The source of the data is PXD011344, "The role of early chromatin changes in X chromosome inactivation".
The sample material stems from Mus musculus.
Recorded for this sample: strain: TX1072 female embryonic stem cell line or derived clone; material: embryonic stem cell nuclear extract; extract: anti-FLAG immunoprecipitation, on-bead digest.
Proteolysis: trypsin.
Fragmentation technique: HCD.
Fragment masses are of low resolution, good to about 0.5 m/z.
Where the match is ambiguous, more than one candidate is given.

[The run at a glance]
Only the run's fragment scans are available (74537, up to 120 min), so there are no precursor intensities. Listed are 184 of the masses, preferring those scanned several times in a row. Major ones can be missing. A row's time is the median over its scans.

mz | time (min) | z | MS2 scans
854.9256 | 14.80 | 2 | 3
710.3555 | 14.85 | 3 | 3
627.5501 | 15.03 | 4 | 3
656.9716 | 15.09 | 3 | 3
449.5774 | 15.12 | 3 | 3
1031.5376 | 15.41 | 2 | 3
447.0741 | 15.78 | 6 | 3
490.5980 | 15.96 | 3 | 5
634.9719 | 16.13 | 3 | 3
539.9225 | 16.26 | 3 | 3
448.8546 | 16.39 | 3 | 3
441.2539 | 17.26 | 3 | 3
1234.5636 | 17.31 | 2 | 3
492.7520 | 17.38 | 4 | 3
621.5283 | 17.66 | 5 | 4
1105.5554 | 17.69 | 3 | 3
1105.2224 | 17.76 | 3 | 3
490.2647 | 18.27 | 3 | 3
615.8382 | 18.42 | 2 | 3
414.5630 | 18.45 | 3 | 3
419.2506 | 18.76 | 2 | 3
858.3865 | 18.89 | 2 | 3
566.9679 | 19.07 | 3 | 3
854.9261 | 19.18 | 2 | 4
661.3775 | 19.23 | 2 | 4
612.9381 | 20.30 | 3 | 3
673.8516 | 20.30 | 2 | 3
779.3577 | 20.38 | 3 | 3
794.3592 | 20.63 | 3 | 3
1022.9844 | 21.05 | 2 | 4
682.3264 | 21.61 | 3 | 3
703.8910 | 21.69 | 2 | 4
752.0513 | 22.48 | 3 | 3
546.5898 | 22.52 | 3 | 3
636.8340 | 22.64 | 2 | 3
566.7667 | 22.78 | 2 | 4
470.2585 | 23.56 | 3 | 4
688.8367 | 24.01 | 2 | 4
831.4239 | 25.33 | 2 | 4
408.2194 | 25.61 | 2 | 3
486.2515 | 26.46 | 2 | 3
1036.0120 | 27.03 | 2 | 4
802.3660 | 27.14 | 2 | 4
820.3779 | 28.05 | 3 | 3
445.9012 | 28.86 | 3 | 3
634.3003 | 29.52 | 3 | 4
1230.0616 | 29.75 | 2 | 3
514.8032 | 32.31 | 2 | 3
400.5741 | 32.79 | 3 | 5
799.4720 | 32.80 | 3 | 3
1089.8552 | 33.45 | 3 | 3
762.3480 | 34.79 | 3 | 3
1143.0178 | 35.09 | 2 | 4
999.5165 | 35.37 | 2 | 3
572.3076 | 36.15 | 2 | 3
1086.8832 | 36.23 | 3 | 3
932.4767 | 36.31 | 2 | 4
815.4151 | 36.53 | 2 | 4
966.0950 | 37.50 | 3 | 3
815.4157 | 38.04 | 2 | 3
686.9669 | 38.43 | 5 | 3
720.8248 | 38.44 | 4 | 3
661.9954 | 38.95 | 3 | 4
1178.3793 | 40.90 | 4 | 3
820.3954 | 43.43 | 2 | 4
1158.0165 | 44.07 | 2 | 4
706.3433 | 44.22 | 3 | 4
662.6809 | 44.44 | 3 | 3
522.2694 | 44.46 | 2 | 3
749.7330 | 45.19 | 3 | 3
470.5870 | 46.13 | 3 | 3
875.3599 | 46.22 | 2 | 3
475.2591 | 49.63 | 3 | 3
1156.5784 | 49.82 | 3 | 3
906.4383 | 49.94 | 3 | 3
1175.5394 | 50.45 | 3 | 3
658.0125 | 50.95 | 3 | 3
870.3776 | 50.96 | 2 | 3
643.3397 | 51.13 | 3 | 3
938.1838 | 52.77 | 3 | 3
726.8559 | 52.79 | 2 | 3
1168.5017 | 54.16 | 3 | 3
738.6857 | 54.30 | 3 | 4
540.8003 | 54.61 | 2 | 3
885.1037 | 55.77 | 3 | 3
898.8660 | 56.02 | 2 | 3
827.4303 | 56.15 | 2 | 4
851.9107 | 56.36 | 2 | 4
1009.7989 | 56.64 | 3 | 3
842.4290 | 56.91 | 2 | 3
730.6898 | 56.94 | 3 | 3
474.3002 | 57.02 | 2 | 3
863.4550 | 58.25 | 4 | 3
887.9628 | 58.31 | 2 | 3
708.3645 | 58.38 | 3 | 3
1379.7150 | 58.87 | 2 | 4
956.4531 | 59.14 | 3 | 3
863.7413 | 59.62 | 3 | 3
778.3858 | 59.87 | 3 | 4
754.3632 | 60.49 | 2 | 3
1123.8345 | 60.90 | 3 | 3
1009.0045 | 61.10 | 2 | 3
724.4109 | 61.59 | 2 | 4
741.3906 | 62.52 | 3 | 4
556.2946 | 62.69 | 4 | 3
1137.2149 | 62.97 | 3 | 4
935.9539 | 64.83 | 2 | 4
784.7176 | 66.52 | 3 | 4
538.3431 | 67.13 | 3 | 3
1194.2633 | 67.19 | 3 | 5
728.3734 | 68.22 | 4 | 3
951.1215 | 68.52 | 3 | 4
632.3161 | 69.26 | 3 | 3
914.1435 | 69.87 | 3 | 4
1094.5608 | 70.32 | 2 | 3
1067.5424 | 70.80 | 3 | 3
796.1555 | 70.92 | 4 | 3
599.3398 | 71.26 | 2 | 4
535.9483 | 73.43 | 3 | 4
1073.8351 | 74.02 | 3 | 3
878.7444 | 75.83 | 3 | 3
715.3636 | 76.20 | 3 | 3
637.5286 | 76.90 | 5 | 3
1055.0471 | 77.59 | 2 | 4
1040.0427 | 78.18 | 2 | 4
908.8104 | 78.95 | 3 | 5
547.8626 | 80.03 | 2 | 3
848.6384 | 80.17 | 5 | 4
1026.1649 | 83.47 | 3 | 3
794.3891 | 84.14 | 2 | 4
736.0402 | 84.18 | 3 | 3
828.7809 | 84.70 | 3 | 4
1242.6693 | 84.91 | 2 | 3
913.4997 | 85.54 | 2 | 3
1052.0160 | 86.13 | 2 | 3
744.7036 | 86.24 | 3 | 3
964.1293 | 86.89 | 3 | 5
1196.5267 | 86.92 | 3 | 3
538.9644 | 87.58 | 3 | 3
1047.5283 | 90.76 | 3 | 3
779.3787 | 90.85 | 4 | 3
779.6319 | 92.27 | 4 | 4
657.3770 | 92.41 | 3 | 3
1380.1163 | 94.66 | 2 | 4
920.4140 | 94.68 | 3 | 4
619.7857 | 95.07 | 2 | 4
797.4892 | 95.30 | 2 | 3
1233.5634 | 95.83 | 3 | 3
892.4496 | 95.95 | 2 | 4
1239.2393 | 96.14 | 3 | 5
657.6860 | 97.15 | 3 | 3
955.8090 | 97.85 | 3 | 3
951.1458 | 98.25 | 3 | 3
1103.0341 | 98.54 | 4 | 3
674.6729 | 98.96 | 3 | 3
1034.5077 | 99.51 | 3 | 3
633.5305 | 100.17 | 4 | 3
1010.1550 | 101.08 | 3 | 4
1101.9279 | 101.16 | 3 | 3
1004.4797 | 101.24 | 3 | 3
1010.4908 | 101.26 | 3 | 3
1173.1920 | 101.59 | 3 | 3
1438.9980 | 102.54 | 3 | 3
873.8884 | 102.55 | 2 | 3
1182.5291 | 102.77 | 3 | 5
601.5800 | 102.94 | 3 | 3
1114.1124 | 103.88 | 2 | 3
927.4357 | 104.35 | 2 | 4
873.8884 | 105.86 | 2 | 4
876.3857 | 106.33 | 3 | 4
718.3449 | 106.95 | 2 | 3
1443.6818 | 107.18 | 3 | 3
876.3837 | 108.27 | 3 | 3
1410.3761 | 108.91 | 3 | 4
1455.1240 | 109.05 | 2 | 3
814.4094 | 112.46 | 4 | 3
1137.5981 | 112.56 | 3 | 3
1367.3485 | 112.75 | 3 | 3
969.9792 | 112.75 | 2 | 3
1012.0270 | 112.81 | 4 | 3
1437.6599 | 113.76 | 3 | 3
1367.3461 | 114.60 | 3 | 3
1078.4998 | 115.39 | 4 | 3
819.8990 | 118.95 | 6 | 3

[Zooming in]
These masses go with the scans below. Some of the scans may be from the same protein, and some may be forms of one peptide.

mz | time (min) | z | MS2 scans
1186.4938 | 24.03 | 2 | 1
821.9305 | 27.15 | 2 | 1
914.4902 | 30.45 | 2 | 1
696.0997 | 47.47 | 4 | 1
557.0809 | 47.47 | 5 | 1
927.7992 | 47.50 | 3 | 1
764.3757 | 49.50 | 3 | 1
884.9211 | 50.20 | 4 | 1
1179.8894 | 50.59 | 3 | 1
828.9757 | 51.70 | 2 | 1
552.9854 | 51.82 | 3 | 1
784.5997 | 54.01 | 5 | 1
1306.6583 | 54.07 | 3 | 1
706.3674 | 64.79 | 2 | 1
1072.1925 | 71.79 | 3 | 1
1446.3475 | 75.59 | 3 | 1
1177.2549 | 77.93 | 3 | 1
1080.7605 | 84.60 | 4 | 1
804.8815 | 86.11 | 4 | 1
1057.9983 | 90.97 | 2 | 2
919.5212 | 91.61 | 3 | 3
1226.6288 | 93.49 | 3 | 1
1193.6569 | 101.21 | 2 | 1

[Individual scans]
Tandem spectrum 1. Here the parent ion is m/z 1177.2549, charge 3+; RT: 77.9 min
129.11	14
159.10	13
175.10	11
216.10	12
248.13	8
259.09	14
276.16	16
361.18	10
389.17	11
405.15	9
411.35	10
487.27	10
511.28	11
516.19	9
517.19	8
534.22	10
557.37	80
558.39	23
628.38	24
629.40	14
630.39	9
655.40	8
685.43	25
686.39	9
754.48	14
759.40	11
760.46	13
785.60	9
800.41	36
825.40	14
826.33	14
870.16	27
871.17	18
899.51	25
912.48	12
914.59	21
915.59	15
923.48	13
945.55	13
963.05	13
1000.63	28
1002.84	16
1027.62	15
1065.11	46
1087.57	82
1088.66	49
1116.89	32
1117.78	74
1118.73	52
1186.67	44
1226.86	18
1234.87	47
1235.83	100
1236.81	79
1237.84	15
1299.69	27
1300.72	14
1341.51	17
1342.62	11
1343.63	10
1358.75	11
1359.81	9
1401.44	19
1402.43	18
Best match: QFEEPKGEVGWASQSQGLGSQLVSTVDGAPALEK, probability 0.99
From: Taperin (Tprn, A2AI08)
Interpreted peaks: {"y(3)": 389.17, "y(5)": 557.37, "y(6)": 628.38, "y(7)": 685.43, "y(8)": 800.41, "y(9)": 899.51, "y(10)": 1000.63, "y(11)": 1087.57, "y(12)": 1186.67, "y(13)": 1299.69, "b(3)": 405.15, "b(4)": 534.22, "b(6)": 759.40, "b(8)": 945.55, "b(12)": 1358.75, "b(17)^2": 923.48, "y(1)-H2O": 129.11, "y(25)-H2O^2": 1234.87, "b(4)-H2O": 516.19, "b(17)-H2O^2": 914.59, "a(2)": 248.13, "b(2)-NH3 or y(2)-NH3": 259.09, "y(2) or b(2)": 276.16, "immonium W": 159.10, "y(5) M+1": 558.39, "y(7) M+1": 686.39, "y(11) M+1": 1088.66, "y(13) M+1": 1300.72, "b(12) M+1": 1359.81}

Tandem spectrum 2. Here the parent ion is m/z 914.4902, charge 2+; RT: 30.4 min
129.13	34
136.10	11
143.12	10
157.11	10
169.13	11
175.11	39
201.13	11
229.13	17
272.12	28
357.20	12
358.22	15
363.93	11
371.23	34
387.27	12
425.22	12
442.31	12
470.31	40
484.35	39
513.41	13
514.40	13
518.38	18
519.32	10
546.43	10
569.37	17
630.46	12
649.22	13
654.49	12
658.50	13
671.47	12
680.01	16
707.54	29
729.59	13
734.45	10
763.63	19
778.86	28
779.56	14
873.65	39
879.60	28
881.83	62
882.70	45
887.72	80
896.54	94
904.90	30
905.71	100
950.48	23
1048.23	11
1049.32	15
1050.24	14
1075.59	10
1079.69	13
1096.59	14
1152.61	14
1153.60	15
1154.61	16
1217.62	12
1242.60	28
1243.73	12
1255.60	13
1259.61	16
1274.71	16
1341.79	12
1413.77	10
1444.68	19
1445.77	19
Best match: AAEVVVYEAPQPGRVSR, probability 0.99
From: Taperin (Tprn, A2AI08)
Interpreted peaks: {"y(1)": 175.11, "y(6)": 671.47, "y(8)": 896.54, "y(9)^2": 484.35, "y(10)": 1096.59, "y(11)": 1259.61, "y(11)^2": 630.46, "y(12)^2": 680.01, "y(13)^2": 729.59, "b(2)": 143.12, "b(3)": 272.12, "b(4)": 371.23, "b(5)": 470.31, "b(6)": 569.37, "b(14)^2": 734.45, "y(1)-H2O": 157.11, "y(6)-NH3": 654.49, "a(5)": 442.31, "prec-H2O^2": 905.71, "immonium Y": 136.10}

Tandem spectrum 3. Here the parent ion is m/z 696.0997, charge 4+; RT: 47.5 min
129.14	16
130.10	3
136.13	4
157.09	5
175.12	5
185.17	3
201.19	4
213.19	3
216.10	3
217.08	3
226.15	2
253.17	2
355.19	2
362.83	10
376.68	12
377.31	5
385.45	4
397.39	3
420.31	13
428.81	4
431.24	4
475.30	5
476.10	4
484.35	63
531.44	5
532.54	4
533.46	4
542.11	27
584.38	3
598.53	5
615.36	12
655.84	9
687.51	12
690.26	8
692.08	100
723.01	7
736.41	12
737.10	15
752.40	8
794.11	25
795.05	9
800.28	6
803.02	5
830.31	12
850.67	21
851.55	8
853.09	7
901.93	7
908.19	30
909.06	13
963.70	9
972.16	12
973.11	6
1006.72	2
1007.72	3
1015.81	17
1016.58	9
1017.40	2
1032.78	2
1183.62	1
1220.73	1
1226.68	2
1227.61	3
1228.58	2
Best match: LRDTEHSQDLDSALLRLEEEQQR, probability 0.99
From: Rootletin (Crocc, Q8CJ40)
Interpreted peaks: {"y(1)": 175.12, "y(3)": 431.24, "y(3)^2": 216.10, "y(12)^2": 736.41, "y(13)^2": 794.11, "y(14)^2": 850.67, "y(15)^2": 908.19, "y(16)^2": 972.16, "y(17)^2": 1015.81, "b(5)": 615.36, "b(6)": 752.40, "b(6)^2": 376.68, "b(7)^2": 420.31, "b(8)^2": 484.35, "b(11)^2": 655.84, "y(1)-H2O": 157.09, "y(6)-H2O": 800.28, "b(2)-NH3": 253.17, "b(9)^2 or y(4)-H2O": 542.11}

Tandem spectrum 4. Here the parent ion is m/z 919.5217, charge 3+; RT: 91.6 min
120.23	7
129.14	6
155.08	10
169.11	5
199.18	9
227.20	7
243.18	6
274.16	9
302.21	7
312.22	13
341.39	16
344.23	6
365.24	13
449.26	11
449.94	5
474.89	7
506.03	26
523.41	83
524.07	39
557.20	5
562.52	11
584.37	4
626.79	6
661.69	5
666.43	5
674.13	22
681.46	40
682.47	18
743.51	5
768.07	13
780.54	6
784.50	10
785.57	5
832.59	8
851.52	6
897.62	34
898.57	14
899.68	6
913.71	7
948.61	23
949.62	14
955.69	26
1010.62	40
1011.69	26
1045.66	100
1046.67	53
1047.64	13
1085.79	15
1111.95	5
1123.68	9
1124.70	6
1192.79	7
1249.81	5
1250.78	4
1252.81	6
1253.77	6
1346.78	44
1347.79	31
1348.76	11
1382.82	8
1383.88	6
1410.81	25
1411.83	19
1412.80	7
Best match: TIRADNILIIESAPGFPPAVPPAAGIR, probability 0.99
From: Taperin (Tprn, A2AI08)
Interpreted peaks: {"y(6)": 584.37, "y(7)": 681.46, "y(7)^2": 341.39, "y(8)": 780.54, "y(9)": 851.52, "y(10)": 948.61, "y(10)^2": 474.89, "y(11)": 1045.66, "y(11)^2": 523.41, "y(12)": 1192.79, "y(13)": 1249.81, "y(14)": 1346.78, "y(14)^2": 674.13, "b(5)": 557.20, "b(7)": 784.50, "b(8)": 897.62, "b(8)^2": 449.26, "b(9)": 1010.62, "b(9)^2": 506.03, "b(10)": 1123.68, "b(10)^2": 562.52, "b(11)": 1252.81, "b(13)": 1410.81, "a(13)": 1382.82, "prec-H2O^3": 913.71, "immonium F": 120.23, "y(7) M+1": 682.47, "b(7) M+1": 785.57, "b(8) M+1": 898.57, "y(10) M+1": 949.62, "b(9) M+1": 1011.69, "y(11) M+1": 1046.67, "b(10) M+1": 1124.70, "y(13) M+1": 1250.78, "b(11) M+1": 1253.77, "y(14) M+1": 1347.79, "b(13) M+1": 1411.83}

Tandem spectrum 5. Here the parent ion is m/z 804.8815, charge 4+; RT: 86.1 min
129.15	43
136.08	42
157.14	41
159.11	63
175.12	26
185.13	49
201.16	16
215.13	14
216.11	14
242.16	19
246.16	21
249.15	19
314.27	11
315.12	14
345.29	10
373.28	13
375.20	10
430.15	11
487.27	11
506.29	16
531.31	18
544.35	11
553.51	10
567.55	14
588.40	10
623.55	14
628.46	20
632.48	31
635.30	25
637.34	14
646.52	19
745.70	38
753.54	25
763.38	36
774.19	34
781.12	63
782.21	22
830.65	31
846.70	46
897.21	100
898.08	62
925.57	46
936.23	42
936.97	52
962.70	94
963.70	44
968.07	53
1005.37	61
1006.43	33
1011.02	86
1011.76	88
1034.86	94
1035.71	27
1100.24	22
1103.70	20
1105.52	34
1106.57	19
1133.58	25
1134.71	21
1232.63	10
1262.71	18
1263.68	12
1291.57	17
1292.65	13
Best match: LAEQYREQSWMTMANLEKELQEMEAR picked at isotope +2, probability 0.95
From: DnaJ homolog subfamily C member 21 (Dnajc21, E9Q8D0)
Interpreted peaks: {"y(1)": 175.12, "y(2)": 246.16, "y(3)": 375.20, "y(4)": 506.29, "y(5)": 635.30, "y(6)": 763.38, "y(8)": 1005.37, "y(9)": 1133.58, "y(9)^2": 567.55, "y(10)": 1262.71, "y(13)^2": 781.12, "y(14)^2": 846.70, "y(15)^2": 897.21, "y(16)^2": 962.70, "y(24)^3": 1011.02, "y(25)^3": 1034.86, "b(2)": 185.13, "b(3)": 314.27, "b(9)^2": 553.51, "b(10)": 1291.57, "b(10)^2": 646.52, "b(5)-NH3": 588.40, "a(2) or y(1)-H2O": 157.14, "y(23)^3 or b(16)-H2O^2": 968.07, "b(9) or b(18)^2": 1105.52, "immonium Y": 136.08, "immonium W": 159.11, "y(8) M+1": 1006.43, "y(9) M+1": 1134.71, "y(10) M+1": 1263.68, "b(10) M+1": 1292.65}

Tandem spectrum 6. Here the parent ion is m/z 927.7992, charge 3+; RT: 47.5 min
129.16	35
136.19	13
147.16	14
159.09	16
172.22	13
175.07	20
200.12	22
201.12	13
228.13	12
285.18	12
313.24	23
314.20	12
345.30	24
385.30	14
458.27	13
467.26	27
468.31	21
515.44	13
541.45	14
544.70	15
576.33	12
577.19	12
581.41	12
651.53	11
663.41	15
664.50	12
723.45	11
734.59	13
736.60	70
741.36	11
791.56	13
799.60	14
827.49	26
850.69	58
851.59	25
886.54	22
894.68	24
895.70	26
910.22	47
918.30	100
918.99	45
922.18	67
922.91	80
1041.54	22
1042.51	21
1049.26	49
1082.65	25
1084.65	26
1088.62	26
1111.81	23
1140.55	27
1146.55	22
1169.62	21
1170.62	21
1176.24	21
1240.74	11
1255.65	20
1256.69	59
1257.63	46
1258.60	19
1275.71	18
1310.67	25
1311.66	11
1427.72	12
Same neutral mass as scan 3, at another charge and at about the same time. Shared peaks include scan 3's y(1), y(12)^2 and y(14)^2.
Best match: LRDTEHSQDLDSALLRLEEEQQR, probability 0.99
From: Rootletin (Crocc, Q8CJ40)
Interpreted peaks: {"y(1)": 175.07, "y(5)^2": 345.30, "y(12)^2": 736.60, "y(14)^2": 850.69, "y(21)^2": 1256.69, "b(3)": 385.30, "b(9)": 1082.65, "b(11)": 1310.67, "b(14)^2": 791.56, "b(19)^2": 1111.81, "b(20)^2": 1176.24, "y(2)-H2O": 285.18, "a(4)": 458.27, "prec-H2O^3": 922.18, "b(11) M+1": 1311.66}

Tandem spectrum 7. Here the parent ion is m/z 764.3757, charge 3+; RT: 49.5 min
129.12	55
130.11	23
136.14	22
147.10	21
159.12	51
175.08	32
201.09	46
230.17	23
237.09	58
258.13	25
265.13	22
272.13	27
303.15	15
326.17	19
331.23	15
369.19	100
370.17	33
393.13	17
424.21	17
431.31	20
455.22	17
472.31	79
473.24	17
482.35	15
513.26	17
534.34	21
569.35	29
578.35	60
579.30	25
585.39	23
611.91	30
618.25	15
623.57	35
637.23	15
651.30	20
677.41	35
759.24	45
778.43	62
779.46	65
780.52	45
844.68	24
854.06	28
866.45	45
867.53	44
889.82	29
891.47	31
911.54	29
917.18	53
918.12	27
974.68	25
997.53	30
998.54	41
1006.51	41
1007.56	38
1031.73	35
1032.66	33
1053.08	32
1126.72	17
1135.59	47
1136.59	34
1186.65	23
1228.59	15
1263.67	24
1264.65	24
Best match: EVDDPRKPNCFELYIPNNK, probability 0.99
From: Cytohesin-2 (Cyth2, P63034)
Interpreted peaks: {"y(1)": 147.10, "y(4)": 472.31, "y(5)": 585.39, "y(15)^2": 917.18, "y(16)^2": 974.68, "b(4)^2": 230.17, "b(11)^2": 651.30, "b(14)^2": 854.06, "y(1)-H2O": 129.12, "y(4)-NH3": 455.22, "b(3)-H2O": 326.17, "a(2)": 201.09, "y(7)^2 or a(4)": 431.31, "y(15)^3 or y(10)-H2O^2": 611.91, "immonium Y": 136.14, "y(4) M+1": 473.24}

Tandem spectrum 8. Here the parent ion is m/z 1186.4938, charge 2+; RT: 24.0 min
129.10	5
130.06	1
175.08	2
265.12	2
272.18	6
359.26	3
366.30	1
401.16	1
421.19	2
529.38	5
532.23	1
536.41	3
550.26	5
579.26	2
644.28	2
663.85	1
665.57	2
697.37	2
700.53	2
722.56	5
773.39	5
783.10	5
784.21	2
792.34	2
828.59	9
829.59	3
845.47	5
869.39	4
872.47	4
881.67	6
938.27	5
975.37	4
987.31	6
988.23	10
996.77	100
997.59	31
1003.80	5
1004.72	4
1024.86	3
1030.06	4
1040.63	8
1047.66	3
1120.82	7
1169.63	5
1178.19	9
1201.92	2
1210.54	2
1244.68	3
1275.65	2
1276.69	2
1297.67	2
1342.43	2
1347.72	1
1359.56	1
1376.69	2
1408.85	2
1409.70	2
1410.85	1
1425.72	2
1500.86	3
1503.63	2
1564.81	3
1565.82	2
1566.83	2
Best match: YEKEFGDGSDENEVEDQEPR, probability 0.99
From: DnaJ homolog subfamily C member 21 (Dnajc21, E9Q8D0)
Interpreted peaks: {"y(1)": 175.08, "y(2)": 272.18, "y(4)": 529.38, "y(6)": 773.39, "y(7)": 872.47, "y(10)": 1244.68, "y(13)": 1503.63, "y(18)^2": 1040.63, "b(3)": 421.19, "b(4)": 550.26, "b(5)": 697.37, "b(7)": 869.39, "b(4)-H2O": 532.23, "a(2)": 265.12}

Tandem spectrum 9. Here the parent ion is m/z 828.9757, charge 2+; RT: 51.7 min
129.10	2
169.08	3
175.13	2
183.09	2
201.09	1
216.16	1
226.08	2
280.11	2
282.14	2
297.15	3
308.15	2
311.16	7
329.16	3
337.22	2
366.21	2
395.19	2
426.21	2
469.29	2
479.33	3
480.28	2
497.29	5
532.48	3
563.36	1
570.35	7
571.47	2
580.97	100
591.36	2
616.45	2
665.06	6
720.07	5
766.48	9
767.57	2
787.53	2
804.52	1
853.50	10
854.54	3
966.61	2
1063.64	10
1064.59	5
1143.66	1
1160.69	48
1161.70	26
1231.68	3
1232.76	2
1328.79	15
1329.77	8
Best match: LSQPAPPISPVPVAQR, probability 0.99
From: Taperin (Tprn, A2AI08)
Interpreted peaks: {"y(1)": 175.13, "y(5)": 570.35, "y(7)": 766.48, "y(8)": 853.50, "y(10)": 1063.64, "y(10)^2": 532.48, "y(11)": 1160.69, "y(11)^2": 580.97, "y(12)": 1231.68, "y(13)": 1328.79, "y(13)^2": 665.06, "b(2)": 201.09, "b(3)": 329.16, "b(4)": 426.21, "b(5)": 497.29, "b(8)": 804.52, "y(14)-H2O^2": 720.07, "b(2)-H2O": 183.09, "b(3)-H2O": 311.16, "b(5)-H2O": 479.33, "y(5) M+1": 571.47, "y(7) M+1": 767.57, "y(8) M+1": 854.54, "y(10) M+1": 1064.59, "y(11) M+1": 1161.70, "y(12) M+1": 1232.76, "y(13) M+1": 1329.77}

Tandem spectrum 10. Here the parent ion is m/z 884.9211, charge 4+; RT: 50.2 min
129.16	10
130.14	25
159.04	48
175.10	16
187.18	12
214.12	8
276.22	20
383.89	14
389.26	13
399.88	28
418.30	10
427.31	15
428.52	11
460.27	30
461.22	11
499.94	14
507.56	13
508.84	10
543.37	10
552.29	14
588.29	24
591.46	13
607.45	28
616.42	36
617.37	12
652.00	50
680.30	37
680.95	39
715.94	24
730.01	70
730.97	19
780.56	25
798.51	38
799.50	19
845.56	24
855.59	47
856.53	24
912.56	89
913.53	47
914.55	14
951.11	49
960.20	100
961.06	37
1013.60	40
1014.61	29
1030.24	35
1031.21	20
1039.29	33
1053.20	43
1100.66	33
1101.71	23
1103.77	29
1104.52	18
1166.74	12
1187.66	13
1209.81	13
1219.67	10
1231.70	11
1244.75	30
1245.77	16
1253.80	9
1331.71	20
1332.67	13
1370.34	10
Best match: RTEHNQSYSQAGVTETEWTSGSSTGGPLQALTR, probability 0.99
From: Lamina-associated polypeptide 2, isoforms beta/delta/epsilon/gamma (Tmpo, Q61029)
Interpreted peaks: {"y(1)": 175.10, "y(2)": 276.22, "y(3)": 389.26, "y(4)": 460.27, "y(5)": 588.29, "y(7)": 798.51, "y(7)^2": 399.88, "y(8)": 855.59, "y(9)": 912.56, "y(10)": 1013.60, "y(10)^2": 507.56, "y(11)": 1100.66, "y(12)": 1187.66, "y(13)": 1244.75, "y(14)": 1331.71, "b(6)^2": 383.89, "b(7)^2": 427.31, "b(8)^2": 508.84, "b(9)^2": 552.29, "b(10)": 1231.70, "b(10)^2": 616.42, "b(11)^2": 652.00, "b(12)^2": 680.30, "b(13)^2": 730.01, "b(17)^2": 960.20, "b(18)^2": 1053.20, "b(19)^2": 1103.77, "b(26)^2": 1370.34, "b(17)-H2O^2": 951.11, "b(21)-H2O^2": 1166.74, "b(23)-H2O^2": 1253.80, "a(1)": 129.16, "y(7)-H2O or b(14)^2": 780.56, "immonium W": 159.04, "y(4) M+1": 461.22, "y(7) M+1": 799.50, "y(8) M+1": 856.53, "y(9) M+1": 913.53, "y(10) M+1": 1014.61, "y(11) M+1": 1101.71, "y(13) M+1": 1245.77, "y(14) M+1": 1332.67}

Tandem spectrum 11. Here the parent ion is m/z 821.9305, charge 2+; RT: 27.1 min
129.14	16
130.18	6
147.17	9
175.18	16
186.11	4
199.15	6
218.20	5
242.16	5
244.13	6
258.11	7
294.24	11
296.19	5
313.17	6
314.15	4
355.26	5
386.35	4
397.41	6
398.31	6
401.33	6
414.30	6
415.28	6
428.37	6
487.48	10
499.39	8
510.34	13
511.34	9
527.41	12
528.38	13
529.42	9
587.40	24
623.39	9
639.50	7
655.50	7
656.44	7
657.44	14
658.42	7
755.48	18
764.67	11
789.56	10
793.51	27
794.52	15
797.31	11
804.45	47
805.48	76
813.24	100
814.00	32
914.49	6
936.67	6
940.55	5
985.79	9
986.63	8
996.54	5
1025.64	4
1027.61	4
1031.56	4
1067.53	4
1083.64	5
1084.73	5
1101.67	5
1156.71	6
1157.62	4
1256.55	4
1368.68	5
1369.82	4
Best match: QLSGRDQELEQALR, probability 0.99
From: Rootletin (Crocc, Q8CJ40)
Interpreted peaks: {"y(1)": 175.18, "y(4)": 487.48, "y(9)": 1101.67, "b(2)": 242.16, "b(4)": 386.35, "b(6)": 657.44, "b(8)": 914.49, "b(9)": 1027.61, "b(10)": 1156.71, "y(9)-H2O": 1083.64, "b(6)-H2O": 639.50, "prec-H2O^2": 813.24, "b(6) M+1": 658.42, "b(10) M+1": 1157.62}

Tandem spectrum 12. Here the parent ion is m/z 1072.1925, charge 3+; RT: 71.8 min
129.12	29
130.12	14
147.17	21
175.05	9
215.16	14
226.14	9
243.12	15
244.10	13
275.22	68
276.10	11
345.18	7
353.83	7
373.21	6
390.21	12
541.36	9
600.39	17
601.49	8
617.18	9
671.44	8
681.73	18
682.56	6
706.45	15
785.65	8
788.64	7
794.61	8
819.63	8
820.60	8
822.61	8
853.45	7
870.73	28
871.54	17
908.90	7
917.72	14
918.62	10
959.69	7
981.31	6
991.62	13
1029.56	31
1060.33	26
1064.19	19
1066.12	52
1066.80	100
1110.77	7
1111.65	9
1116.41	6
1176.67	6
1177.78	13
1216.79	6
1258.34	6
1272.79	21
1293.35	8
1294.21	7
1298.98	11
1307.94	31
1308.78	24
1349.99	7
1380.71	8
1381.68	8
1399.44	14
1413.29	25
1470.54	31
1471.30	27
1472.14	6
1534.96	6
Best match: not identified

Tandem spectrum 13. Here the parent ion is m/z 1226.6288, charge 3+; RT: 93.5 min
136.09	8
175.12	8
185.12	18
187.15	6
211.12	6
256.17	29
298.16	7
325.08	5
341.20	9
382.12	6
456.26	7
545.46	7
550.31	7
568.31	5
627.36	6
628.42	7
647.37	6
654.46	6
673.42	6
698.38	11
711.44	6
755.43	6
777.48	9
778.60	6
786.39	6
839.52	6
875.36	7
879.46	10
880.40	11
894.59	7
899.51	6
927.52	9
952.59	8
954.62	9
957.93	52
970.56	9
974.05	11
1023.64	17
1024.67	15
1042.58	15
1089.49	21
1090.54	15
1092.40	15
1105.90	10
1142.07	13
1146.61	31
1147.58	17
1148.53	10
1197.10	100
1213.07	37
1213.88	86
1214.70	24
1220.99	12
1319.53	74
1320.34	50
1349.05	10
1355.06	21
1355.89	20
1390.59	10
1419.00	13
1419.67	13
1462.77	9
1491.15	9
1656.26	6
Best match: LAALSGGQGSGAAPDGPNERLVLAESLGPLSQNPFMR, probability 0.90
From: Taperin (Tprn, A2AI08)
Interpreted peaks: {"y(1)": 175.12, "y(4)": 550.31, "y(7)": 879.46, "y(9)": 1089.49, "y(9)^2": 545.46, "y(10)": 1146.61, "y(22)^2": 1213.07, "y(24)^2": 1319.53, "y(25)^2": 1355.06, "y(27)^2": 1419.00, "y(29)^2": 1491.15, "b(2)": 185.12, "b(3)": 256.17, "b(5)": 456.26, "b(8)": 698.38, "b(9)": 755.43, "b(11)": 899.51, "b(12)": 970.56, "b(15)^2": 627.36, "y(5)-NH3": 647.37, "y(26)^3 or y(17)-H2O^2": 927.52, "y(26)^2 or b(17)-NH3": 1390.59, "prec-H2O^3": 1220.99, "y(9) M+1": 1090.54, "y(10) M+1": 1147.58}

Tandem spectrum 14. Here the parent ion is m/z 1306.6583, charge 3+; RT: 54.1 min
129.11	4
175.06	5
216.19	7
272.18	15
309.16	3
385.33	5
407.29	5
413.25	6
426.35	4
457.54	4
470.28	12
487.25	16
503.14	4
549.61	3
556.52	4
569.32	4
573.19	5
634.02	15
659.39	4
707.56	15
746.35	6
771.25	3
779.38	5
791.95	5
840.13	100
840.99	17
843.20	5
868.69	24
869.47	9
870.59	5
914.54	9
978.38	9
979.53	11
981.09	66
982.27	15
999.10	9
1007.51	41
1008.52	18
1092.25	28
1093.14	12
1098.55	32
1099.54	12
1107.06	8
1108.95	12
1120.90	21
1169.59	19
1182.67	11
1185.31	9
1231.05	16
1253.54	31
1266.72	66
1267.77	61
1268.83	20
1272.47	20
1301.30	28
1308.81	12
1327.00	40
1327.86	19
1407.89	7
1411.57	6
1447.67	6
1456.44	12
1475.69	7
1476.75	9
Best match: VESKEPSLHPPPSPGTPSATSVGPPAFPAPSPASATPSQR, probability 0.90
From: Taperin (Tprn, A2AI08)
Interpreted peaks: {"y(1)": 175.06, "y(4)": 487.25, "y(6)": 659.39, "y(7)": 746.35, "y(9)": 914.54, "y(11)": 1098.55, "y(12)": 1169.59, "y(13)": 1266.72, "y(13)^2": 634.02, "y(14)^2": 707.56, "y(17)^2": 840.13, "y(18)^2": 868.69, "y(30)^2": 1407.89, "y(31)^2": 1456.44, "b(5)": 573.19, "b(9)": 1007.51, "b(20)^2": 999.10, "b(22)^2": 1092.25, "b(23)^2": 1120.90, "b(26)^2": 1253.54, "b(27)^2": 1327.00, "y(4)-NH3": 470.28, "b(4)-H2O": 426.35, "a(9)": 979.53, "b(9) M+1": 1008.52, "y(11) M+1": 1099.54, "y(13) M+1": 1267.77}

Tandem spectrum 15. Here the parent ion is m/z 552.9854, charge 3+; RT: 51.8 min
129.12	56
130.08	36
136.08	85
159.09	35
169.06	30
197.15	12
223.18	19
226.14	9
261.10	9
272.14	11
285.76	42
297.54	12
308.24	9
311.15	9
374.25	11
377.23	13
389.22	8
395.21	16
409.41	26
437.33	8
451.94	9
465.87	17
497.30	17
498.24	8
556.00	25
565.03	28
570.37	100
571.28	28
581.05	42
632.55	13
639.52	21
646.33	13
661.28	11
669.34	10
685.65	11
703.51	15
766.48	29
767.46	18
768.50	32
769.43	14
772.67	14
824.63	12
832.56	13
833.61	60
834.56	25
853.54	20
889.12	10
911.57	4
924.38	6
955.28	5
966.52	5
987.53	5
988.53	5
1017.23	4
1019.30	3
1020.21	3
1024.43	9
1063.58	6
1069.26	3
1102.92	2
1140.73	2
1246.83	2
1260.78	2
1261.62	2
The same neutral mass as scan 9, in a different charge state and at about the same time. Recurring here: scan 9's b(5), y(5), y(7), y(8), y(10) and y(11)^2.
Best match: LSQPAPPISPVPVAQR, probability 0.99
From: Taperin (Tprn, A2AI08)
Interpreted peaks: {"y(3)": 374.25, "y(5)": 570.37, "y(5)^2": 285.76, "y(6)": 669.34, "y(7)": 766.48, "y(8)": 853.54, "y(9)": 966.52, "y(10)": 1063.58, "y(11)^2": 581.05, "y(15)^2": 772.67, "b(5)": 497.30, "b(10)": 988.53, "b(3)-H2O": 311.15, "b(9)-H2O^2": 437.33, "y(5) M+1": 571.28, "y(7) M+1": 767.46}

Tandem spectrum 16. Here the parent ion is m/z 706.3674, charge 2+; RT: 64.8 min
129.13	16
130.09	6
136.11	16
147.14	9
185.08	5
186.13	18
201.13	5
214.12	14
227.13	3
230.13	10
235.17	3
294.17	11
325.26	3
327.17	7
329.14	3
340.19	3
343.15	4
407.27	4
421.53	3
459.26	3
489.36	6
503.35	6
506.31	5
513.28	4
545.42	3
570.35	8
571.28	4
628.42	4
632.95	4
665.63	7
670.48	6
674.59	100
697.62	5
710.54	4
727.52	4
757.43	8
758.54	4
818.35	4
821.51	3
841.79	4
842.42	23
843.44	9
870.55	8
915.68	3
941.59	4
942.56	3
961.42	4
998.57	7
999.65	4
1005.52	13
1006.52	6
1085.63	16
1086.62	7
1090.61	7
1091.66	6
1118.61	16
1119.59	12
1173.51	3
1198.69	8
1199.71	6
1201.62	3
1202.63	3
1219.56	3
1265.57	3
Best match: ELNGYLEWIFK, probability 0.55 or LPEEVSHMTQLK, probability 0.05
More than one sequence is compatible with the scan.
From: Voltage-dependent N-type calcium channel subunit alpha-1B (Cacna1b, O55017), if the peptide is right
Interpreted peaks (best match): {"y(1)": 147.14, "y(2)": 294.17, "y(3)": 407.27, "y(7)": 998.57, "b(8)": 1005.52, "b(9)": 1118.61, "b(10)": 1265.57, "y(1)-H2O": 129.13, "b(3)-NH3": 340.19, "a(3)": 329.14, "a(9)": 1090.61, "immonium Y": 136.11, "y(7) M+1": 999.65, "b(8) M+1": 1006.52, "b(9) M+1": 1119.59}

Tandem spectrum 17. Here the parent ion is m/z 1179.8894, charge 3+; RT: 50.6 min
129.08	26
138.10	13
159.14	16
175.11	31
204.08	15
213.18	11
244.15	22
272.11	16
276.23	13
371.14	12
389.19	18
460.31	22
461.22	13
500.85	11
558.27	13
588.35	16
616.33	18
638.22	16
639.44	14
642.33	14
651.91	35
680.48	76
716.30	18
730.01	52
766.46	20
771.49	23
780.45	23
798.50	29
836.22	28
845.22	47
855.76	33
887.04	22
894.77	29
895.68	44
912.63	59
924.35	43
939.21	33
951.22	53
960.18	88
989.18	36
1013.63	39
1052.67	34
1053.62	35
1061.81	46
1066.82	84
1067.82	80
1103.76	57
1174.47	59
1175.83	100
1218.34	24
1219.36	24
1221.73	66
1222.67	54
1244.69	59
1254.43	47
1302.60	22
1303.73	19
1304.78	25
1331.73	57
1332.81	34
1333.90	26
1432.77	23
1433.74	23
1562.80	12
Best match: RTEHNQSYSQAGVTETEWTSGSSTGGPLQALTR picked at isotope +1, probability 0.60
From: Lamina-associated polypeptide 2, isoforms beta/delta/epsilon/gamma (Tmpo, Q61029), if the peptide is right
Interpreted peaks: {"y(1)": 175.11, "y(2)": 276.23, "y(3)": 389.19, "y(4)": 460.31, "y(5)": 588.35, "y(7)": 798.50, "y(9)": 912.63, "y(10)": 1013.63, "y(13)": 1244.69, "y(14)": 1331.73, "y(15)": 1432.77, "b(5)": 638.22, "b(6)": 766.46, "b(10)^2": 616.33, "b(11)": 1302.60, "b(11)^2": 651.91, "b(12)^2": 680.48, "b(13)^2": 730.01, "b(15)^2": 845.22, "b(16)^2": 895.68, "b(17)^2": 960.18, "b(19)^2": 1103.76, "b(21)^2": 1175.83, "b(22)^2": 1219.36, "b(17)-H2O^2": 951.22, "a(1)": 129.08, "b(14)^2 or y(7)-H2O": 780.45, "immonium W": 159.14, "b(11) M+1": 1303.73, "y(14) M+1": 1332.81, "y(15) M+1": 1433.74}

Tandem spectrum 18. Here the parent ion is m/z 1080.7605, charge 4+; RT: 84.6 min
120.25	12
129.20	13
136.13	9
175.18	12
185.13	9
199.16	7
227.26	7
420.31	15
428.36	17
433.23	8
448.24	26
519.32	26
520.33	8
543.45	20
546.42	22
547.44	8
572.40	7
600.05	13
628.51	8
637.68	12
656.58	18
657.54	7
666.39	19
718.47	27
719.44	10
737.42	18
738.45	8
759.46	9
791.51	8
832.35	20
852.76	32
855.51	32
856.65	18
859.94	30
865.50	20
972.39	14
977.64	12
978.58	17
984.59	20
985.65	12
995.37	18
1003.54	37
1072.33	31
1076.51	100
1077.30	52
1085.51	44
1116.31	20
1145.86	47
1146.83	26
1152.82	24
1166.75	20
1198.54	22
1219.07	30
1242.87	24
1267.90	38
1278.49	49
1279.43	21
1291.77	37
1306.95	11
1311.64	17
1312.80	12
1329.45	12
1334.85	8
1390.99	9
Best match: unknown

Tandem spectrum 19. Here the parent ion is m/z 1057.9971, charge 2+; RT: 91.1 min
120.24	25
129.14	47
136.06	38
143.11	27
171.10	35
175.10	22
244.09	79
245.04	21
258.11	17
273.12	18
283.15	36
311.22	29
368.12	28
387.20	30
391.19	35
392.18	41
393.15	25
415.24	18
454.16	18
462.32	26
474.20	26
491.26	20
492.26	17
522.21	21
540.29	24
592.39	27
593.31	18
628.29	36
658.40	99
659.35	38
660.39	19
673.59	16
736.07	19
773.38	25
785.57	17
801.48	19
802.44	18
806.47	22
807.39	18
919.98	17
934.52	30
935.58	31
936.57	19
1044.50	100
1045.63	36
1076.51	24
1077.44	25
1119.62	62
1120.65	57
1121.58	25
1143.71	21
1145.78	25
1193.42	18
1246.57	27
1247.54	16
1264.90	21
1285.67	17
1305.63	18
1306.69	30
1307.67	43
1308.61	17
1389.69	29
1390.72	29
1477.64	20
Best match: no peptide assigned

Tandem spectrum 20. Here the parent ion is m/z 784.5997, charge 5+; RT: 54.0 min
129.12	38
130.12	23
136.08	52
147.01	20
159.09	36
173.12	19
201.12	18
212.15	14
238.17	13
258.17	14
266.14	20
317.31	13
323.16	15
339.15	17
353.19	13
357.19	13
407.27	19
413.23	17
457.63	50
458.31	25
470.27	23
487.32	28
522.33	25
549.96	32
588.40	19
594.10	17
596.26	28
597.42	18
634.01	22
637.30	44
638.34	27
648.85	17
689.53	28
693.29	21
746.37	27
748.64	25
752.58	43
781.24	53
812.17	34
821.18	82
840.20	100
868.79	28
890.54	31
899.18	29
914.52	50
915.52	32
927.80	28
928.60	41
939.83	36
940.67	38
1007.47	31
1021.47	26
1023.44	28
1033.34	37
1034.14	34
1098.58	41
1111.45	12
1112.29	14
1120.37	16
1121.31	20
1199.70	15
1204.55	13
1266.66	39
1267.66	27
Best match: VESKEPSLHPPPSPGTPSATSVGPPAFPAPSPASATPSQR picked at isotope +1, probability 0.90
From: Taperin (Tprn, A2AI08)
Interpreted peaks: {"y(4)": 487.32, "y(5)": 588.40, "y(7)": 746.37, "y(9)": 914.52, "y(11)": 1098.58, "y(11)^2": 549.96, "y(13)": 1266.66, "y(13)^2": 634.01, "y(17)^2": 840.20, "b(9)": 1007.47, "b(13)^2": 693.29, "b(16)^2": 821.18, "y(4)-NH3": 470.27, "a(2)": 201.12, "y(9) M+1": 915.52, "y(13) M+1": 1267.66}

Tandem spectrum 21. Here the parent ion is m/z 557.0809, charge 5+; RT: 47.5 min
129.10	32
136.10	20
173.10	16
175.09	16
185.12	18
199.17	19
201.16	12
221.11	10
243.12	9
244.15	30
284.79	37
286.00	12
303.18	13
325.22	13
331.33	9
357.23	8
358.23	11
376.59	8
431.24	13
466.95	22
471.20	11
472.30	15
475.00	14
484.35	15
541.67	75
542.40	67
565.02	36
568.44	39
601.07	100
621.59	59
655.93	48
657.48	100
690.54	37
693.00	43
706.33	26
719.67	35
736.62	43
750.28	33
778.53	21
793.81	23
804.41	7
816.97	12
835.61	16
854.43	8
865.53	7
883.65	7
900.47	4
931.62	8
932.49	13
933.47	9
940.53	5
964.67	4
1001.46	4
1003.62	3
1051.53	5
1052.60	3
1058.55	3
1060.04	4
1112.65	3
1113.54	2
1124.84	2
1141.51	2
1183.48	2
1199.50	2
Same neutral mass as scan 3, at another charge and at about the same time. Recurring here: that scan's b(6)^2, b(8)^2, b(11)^2, y(1), y(3), y(12)^2 and y(13)^2.
Best match: LRDTEHSQDLDSALLRLEEEQQR, probability 0.99
From: Rootletin (Crocc, Q8CJ40)
Interpreted peaks: {"y(1)": 175.09, "y(2)": 303.18, "y(3)": 431.24, "y(7)": 931.62, "y(9)^2": 601.07, "y(10)^2": 657.48, "y(11)^2": 693.00, "y(12)^2": 736.62, "y(13)^2": 793.81, "b(6)^2": 376.59, "b(8)^2": 484.35, "b(9)^2": 541.67, "b(11)^2": 655.93, "b(12)-H2O^2": 690.54, "a(3)": 357.23}

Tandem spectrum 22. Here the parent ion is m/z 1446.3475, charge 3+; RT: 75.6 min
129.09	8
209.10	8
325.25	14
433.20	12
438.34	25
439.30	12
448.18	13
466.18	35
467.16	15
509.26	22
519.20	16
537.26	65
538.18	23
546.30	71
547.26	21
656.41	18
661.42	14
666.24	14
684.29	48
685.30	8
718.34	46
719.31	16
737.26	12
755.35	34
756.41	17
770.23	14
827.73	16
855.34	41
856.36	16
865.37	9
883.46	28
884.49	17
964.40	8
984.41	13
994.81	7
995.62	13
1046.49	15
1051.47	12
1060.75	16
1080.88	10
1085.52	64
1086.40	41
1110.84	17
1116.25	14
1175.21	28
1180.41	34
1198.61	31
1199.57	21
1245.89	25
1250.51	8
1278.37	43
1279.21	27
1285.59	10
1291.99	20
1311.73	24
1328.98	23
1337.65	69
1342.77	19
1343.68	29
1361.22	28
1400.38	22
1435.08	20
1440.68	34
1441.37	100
Best match: EGAAHAFAQYNMDQFTPVKIEGYDDQVLITEHGDLGNSR, probability 0.99
From: F-actin-capping protein subunit alpha-1 (Capza1, P47753)
Interpreted peaks: {"y(4)": 433.20, "y(5)": 546.30, "y(6)": 661.42, "y(7)": 718.34, "y(8)": 855.34, "y(9)": 984.41, "y(10)": 1085.52, "y(11)": 1198.61, "y(12)": 1311.73, "y(18)^2": 994.81, "y(20)^2": 1116.25, "y(21)^2": 1180.41, "y(23)^2": 1278.37, "y(24)^2": 1328.98, "b(5)": 466.18, "b(6)": 537.26, "b(7)": 684.29, "b(8)": 755.35, "b(9)": 883.46, "b(10)": 1046.49, "b(20)^2": 1110.84, "b(21)^2": 1175.21, "b(24)^2": 1342.77, "b(25)^2": 1400.38, "b(5)-H2O": 448.18, "b(6)-H2O": 519.20, "b(7)-H2O": 666.24, "b(8)-H2O": 737.26, "b(9)-H2O": 865.37, "a(6)": 509.26, "y(12)^2 or a(7)": 656.41, "b(23)^2 or y(34)-H2O^3": 1285.59, "prec-H2O^3": 1440.68, "b(6) M+1": 538.18, "y(5) M+1": 547.26, "b(7) M+1": 685.30, "y(7) M+1": 719.31, "b(8) M+1": 756.41, "y(8) M+1": 856.36, "b(9) M+1": 884.49, "y(10) M+1": 1086.40, "y(11) M+1": 1199.57}

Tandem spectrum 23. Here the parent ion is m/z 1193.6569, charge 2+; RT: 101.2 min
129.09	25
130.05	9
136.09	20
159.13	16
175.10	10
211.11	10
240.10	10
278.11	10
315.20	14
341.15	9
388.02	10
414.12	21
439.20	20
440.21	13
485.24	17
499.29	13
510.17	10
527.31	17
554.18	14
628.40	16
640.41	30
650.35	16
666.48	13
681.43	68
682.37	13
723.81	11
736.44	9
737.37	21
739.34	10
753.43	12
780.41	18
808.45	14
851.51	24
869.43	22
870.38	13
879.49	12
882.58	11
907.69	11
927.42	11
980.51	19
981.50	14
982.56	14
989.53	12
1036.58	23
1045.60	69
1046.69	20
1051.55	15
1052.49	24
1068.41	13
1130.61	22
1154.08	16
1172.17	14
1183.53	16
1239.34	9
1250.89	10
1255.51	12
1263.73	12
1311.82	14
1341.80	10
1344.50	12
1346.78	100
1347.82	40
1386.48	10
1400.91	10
Compared with scan 4, the neutral mass is about 370.24 Da lighter. The peaks in common include scan 4's y(7), y(8), y(9), y(11) and y(14). Shifted by that mass: that scan's b(7) to 414.12 (b(4) here), b(8) to 527.31 (b(5) here), b(9) to 640.41 (b(6) here), b(10) to 753.43 (b(7) here), b(11) to 882.58 (b(8) here).
Best match: ADNILIIESAPGFPPAVPPAAGIR, probability 0.90
From: Taperin (Tprn, A2AI08)
Interpreted peaks: {"y(1)": 175.10, "y(7)": 681.43, "y(8)": 780.41, "y(9)": 851.51, "y(11)": 1045.60, "y(14)": 1346.78, "b(4)": 414.12, "b(5)": 527.31, "b(6)": 640.41, "b(7)": 753.43, "b(8)": 882.58, "b(13)": 1341.80, "b(5)-NH3": 510.17, "b(7)-NH3": 736.44, "a(2)": 159.13, "a(5)": 499.29, "y(7) M+1": 682.37, "y(11) M+1": 1046.69, "y(14) M+1": 1347.82}

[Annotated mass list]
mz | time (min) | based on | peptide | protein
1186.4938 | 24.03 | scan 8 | YEKEFGDGSDENEVEDQEPR | Dnajc21
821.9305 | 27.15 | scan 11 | QLSGRDQELEQALR | Crocc
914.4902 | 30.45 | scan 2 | AAEVVVYEAPQPGRVSR | Tprn
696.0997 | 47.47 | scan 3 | LRDTEHSQDLDSALLRLEEEQQR | Crocc
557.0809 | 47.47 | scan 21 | LRDTEHSQDLDSALLRLEEEQQR | Crocc
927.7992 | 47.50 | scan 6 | LRDTEHSQDLDSALLRLEEEQQR | Crocc
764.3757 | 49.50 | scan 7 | EVDDPRKPNCFELYIPNNK | Cyth2
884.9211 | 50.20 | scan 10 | RTEHNQSYSQAGVTETEWTSGSSTGGPLQALTR | Tmpo
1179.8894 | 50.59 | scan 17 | RTEHNQSYSQAGVTETEWTSGSSTGGPLQALTR picked at isotope +1 (uncertain) | Tmpo, if the peptide is right
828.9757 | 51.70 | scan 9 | LSQPAPPISPVPVAQR | Tprn
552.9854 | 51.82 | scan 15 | LSQPAPPISPVPVAQR | Tprn
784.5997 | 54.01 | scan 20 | VESKEPSLHPPPSPGTPSATSVGPPAFPAPSPASATPSQR picked at isotope +1 | Tprn
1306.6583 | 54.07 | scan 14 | VESKEPSLHPPPSPGTPSATSVGPPAFPAPSPASATPSQR | Tprn
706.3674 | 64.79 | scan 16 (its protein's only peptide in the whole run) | ELNGYLEWIFK (uncertain) | Cacna1b, if the peptide is right (rests on one peptide)
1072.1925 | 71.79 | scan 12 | unknown | -
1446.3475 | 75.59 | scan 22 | EGAAHAFAQYNMDQFTPVKIEGYDDQVLITEHGDLGNSR | Capza1
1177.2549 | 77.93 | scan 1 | QFEEPKGEVGWASQSQGLGSQLVSTVDGAPALEK | Tprn
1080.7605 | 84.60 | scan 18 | unknown | -
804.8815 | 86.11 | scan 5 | LAEQYREQSWMTMANLEKELQEMEAR picked at isotope +2 | Dnajc21
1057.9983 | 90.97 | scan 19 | unknown | -
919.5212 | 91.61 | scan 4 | TIRADNILIIESAPGFPPAVPPAAGIR | Tprn
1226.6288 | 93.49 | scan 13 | LAALSGGQGSGAAPDGPNERLVLAESLGPLSQNPFMR | Tprn
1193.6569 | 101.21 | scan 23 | ADNILIIESAPGFPPAVPPAAGIR | Tprn

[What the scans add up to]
- Scans 1, 2, 4, 9, 13, 14, 15, 20 and 23: 7 peptides of Taperin (Tprn, A2AI08). These scans cover residues 30-66, 93-136, 188-203, 285-324 and 389-422 of its 749 residues.
- Scans 3, 6, 11 and 21: 2 peptides of Rootletin (Crocc, Q8CJ40). These scans cover residues 208-230 and 843-856 of its 2009 residues.
- Scans 5 and 8: 2 peptides of DnaJ homolog subfamily C member 21 (Dnajc21, E9Q8D0). These scans cover residues 249-294 of its 531 residues.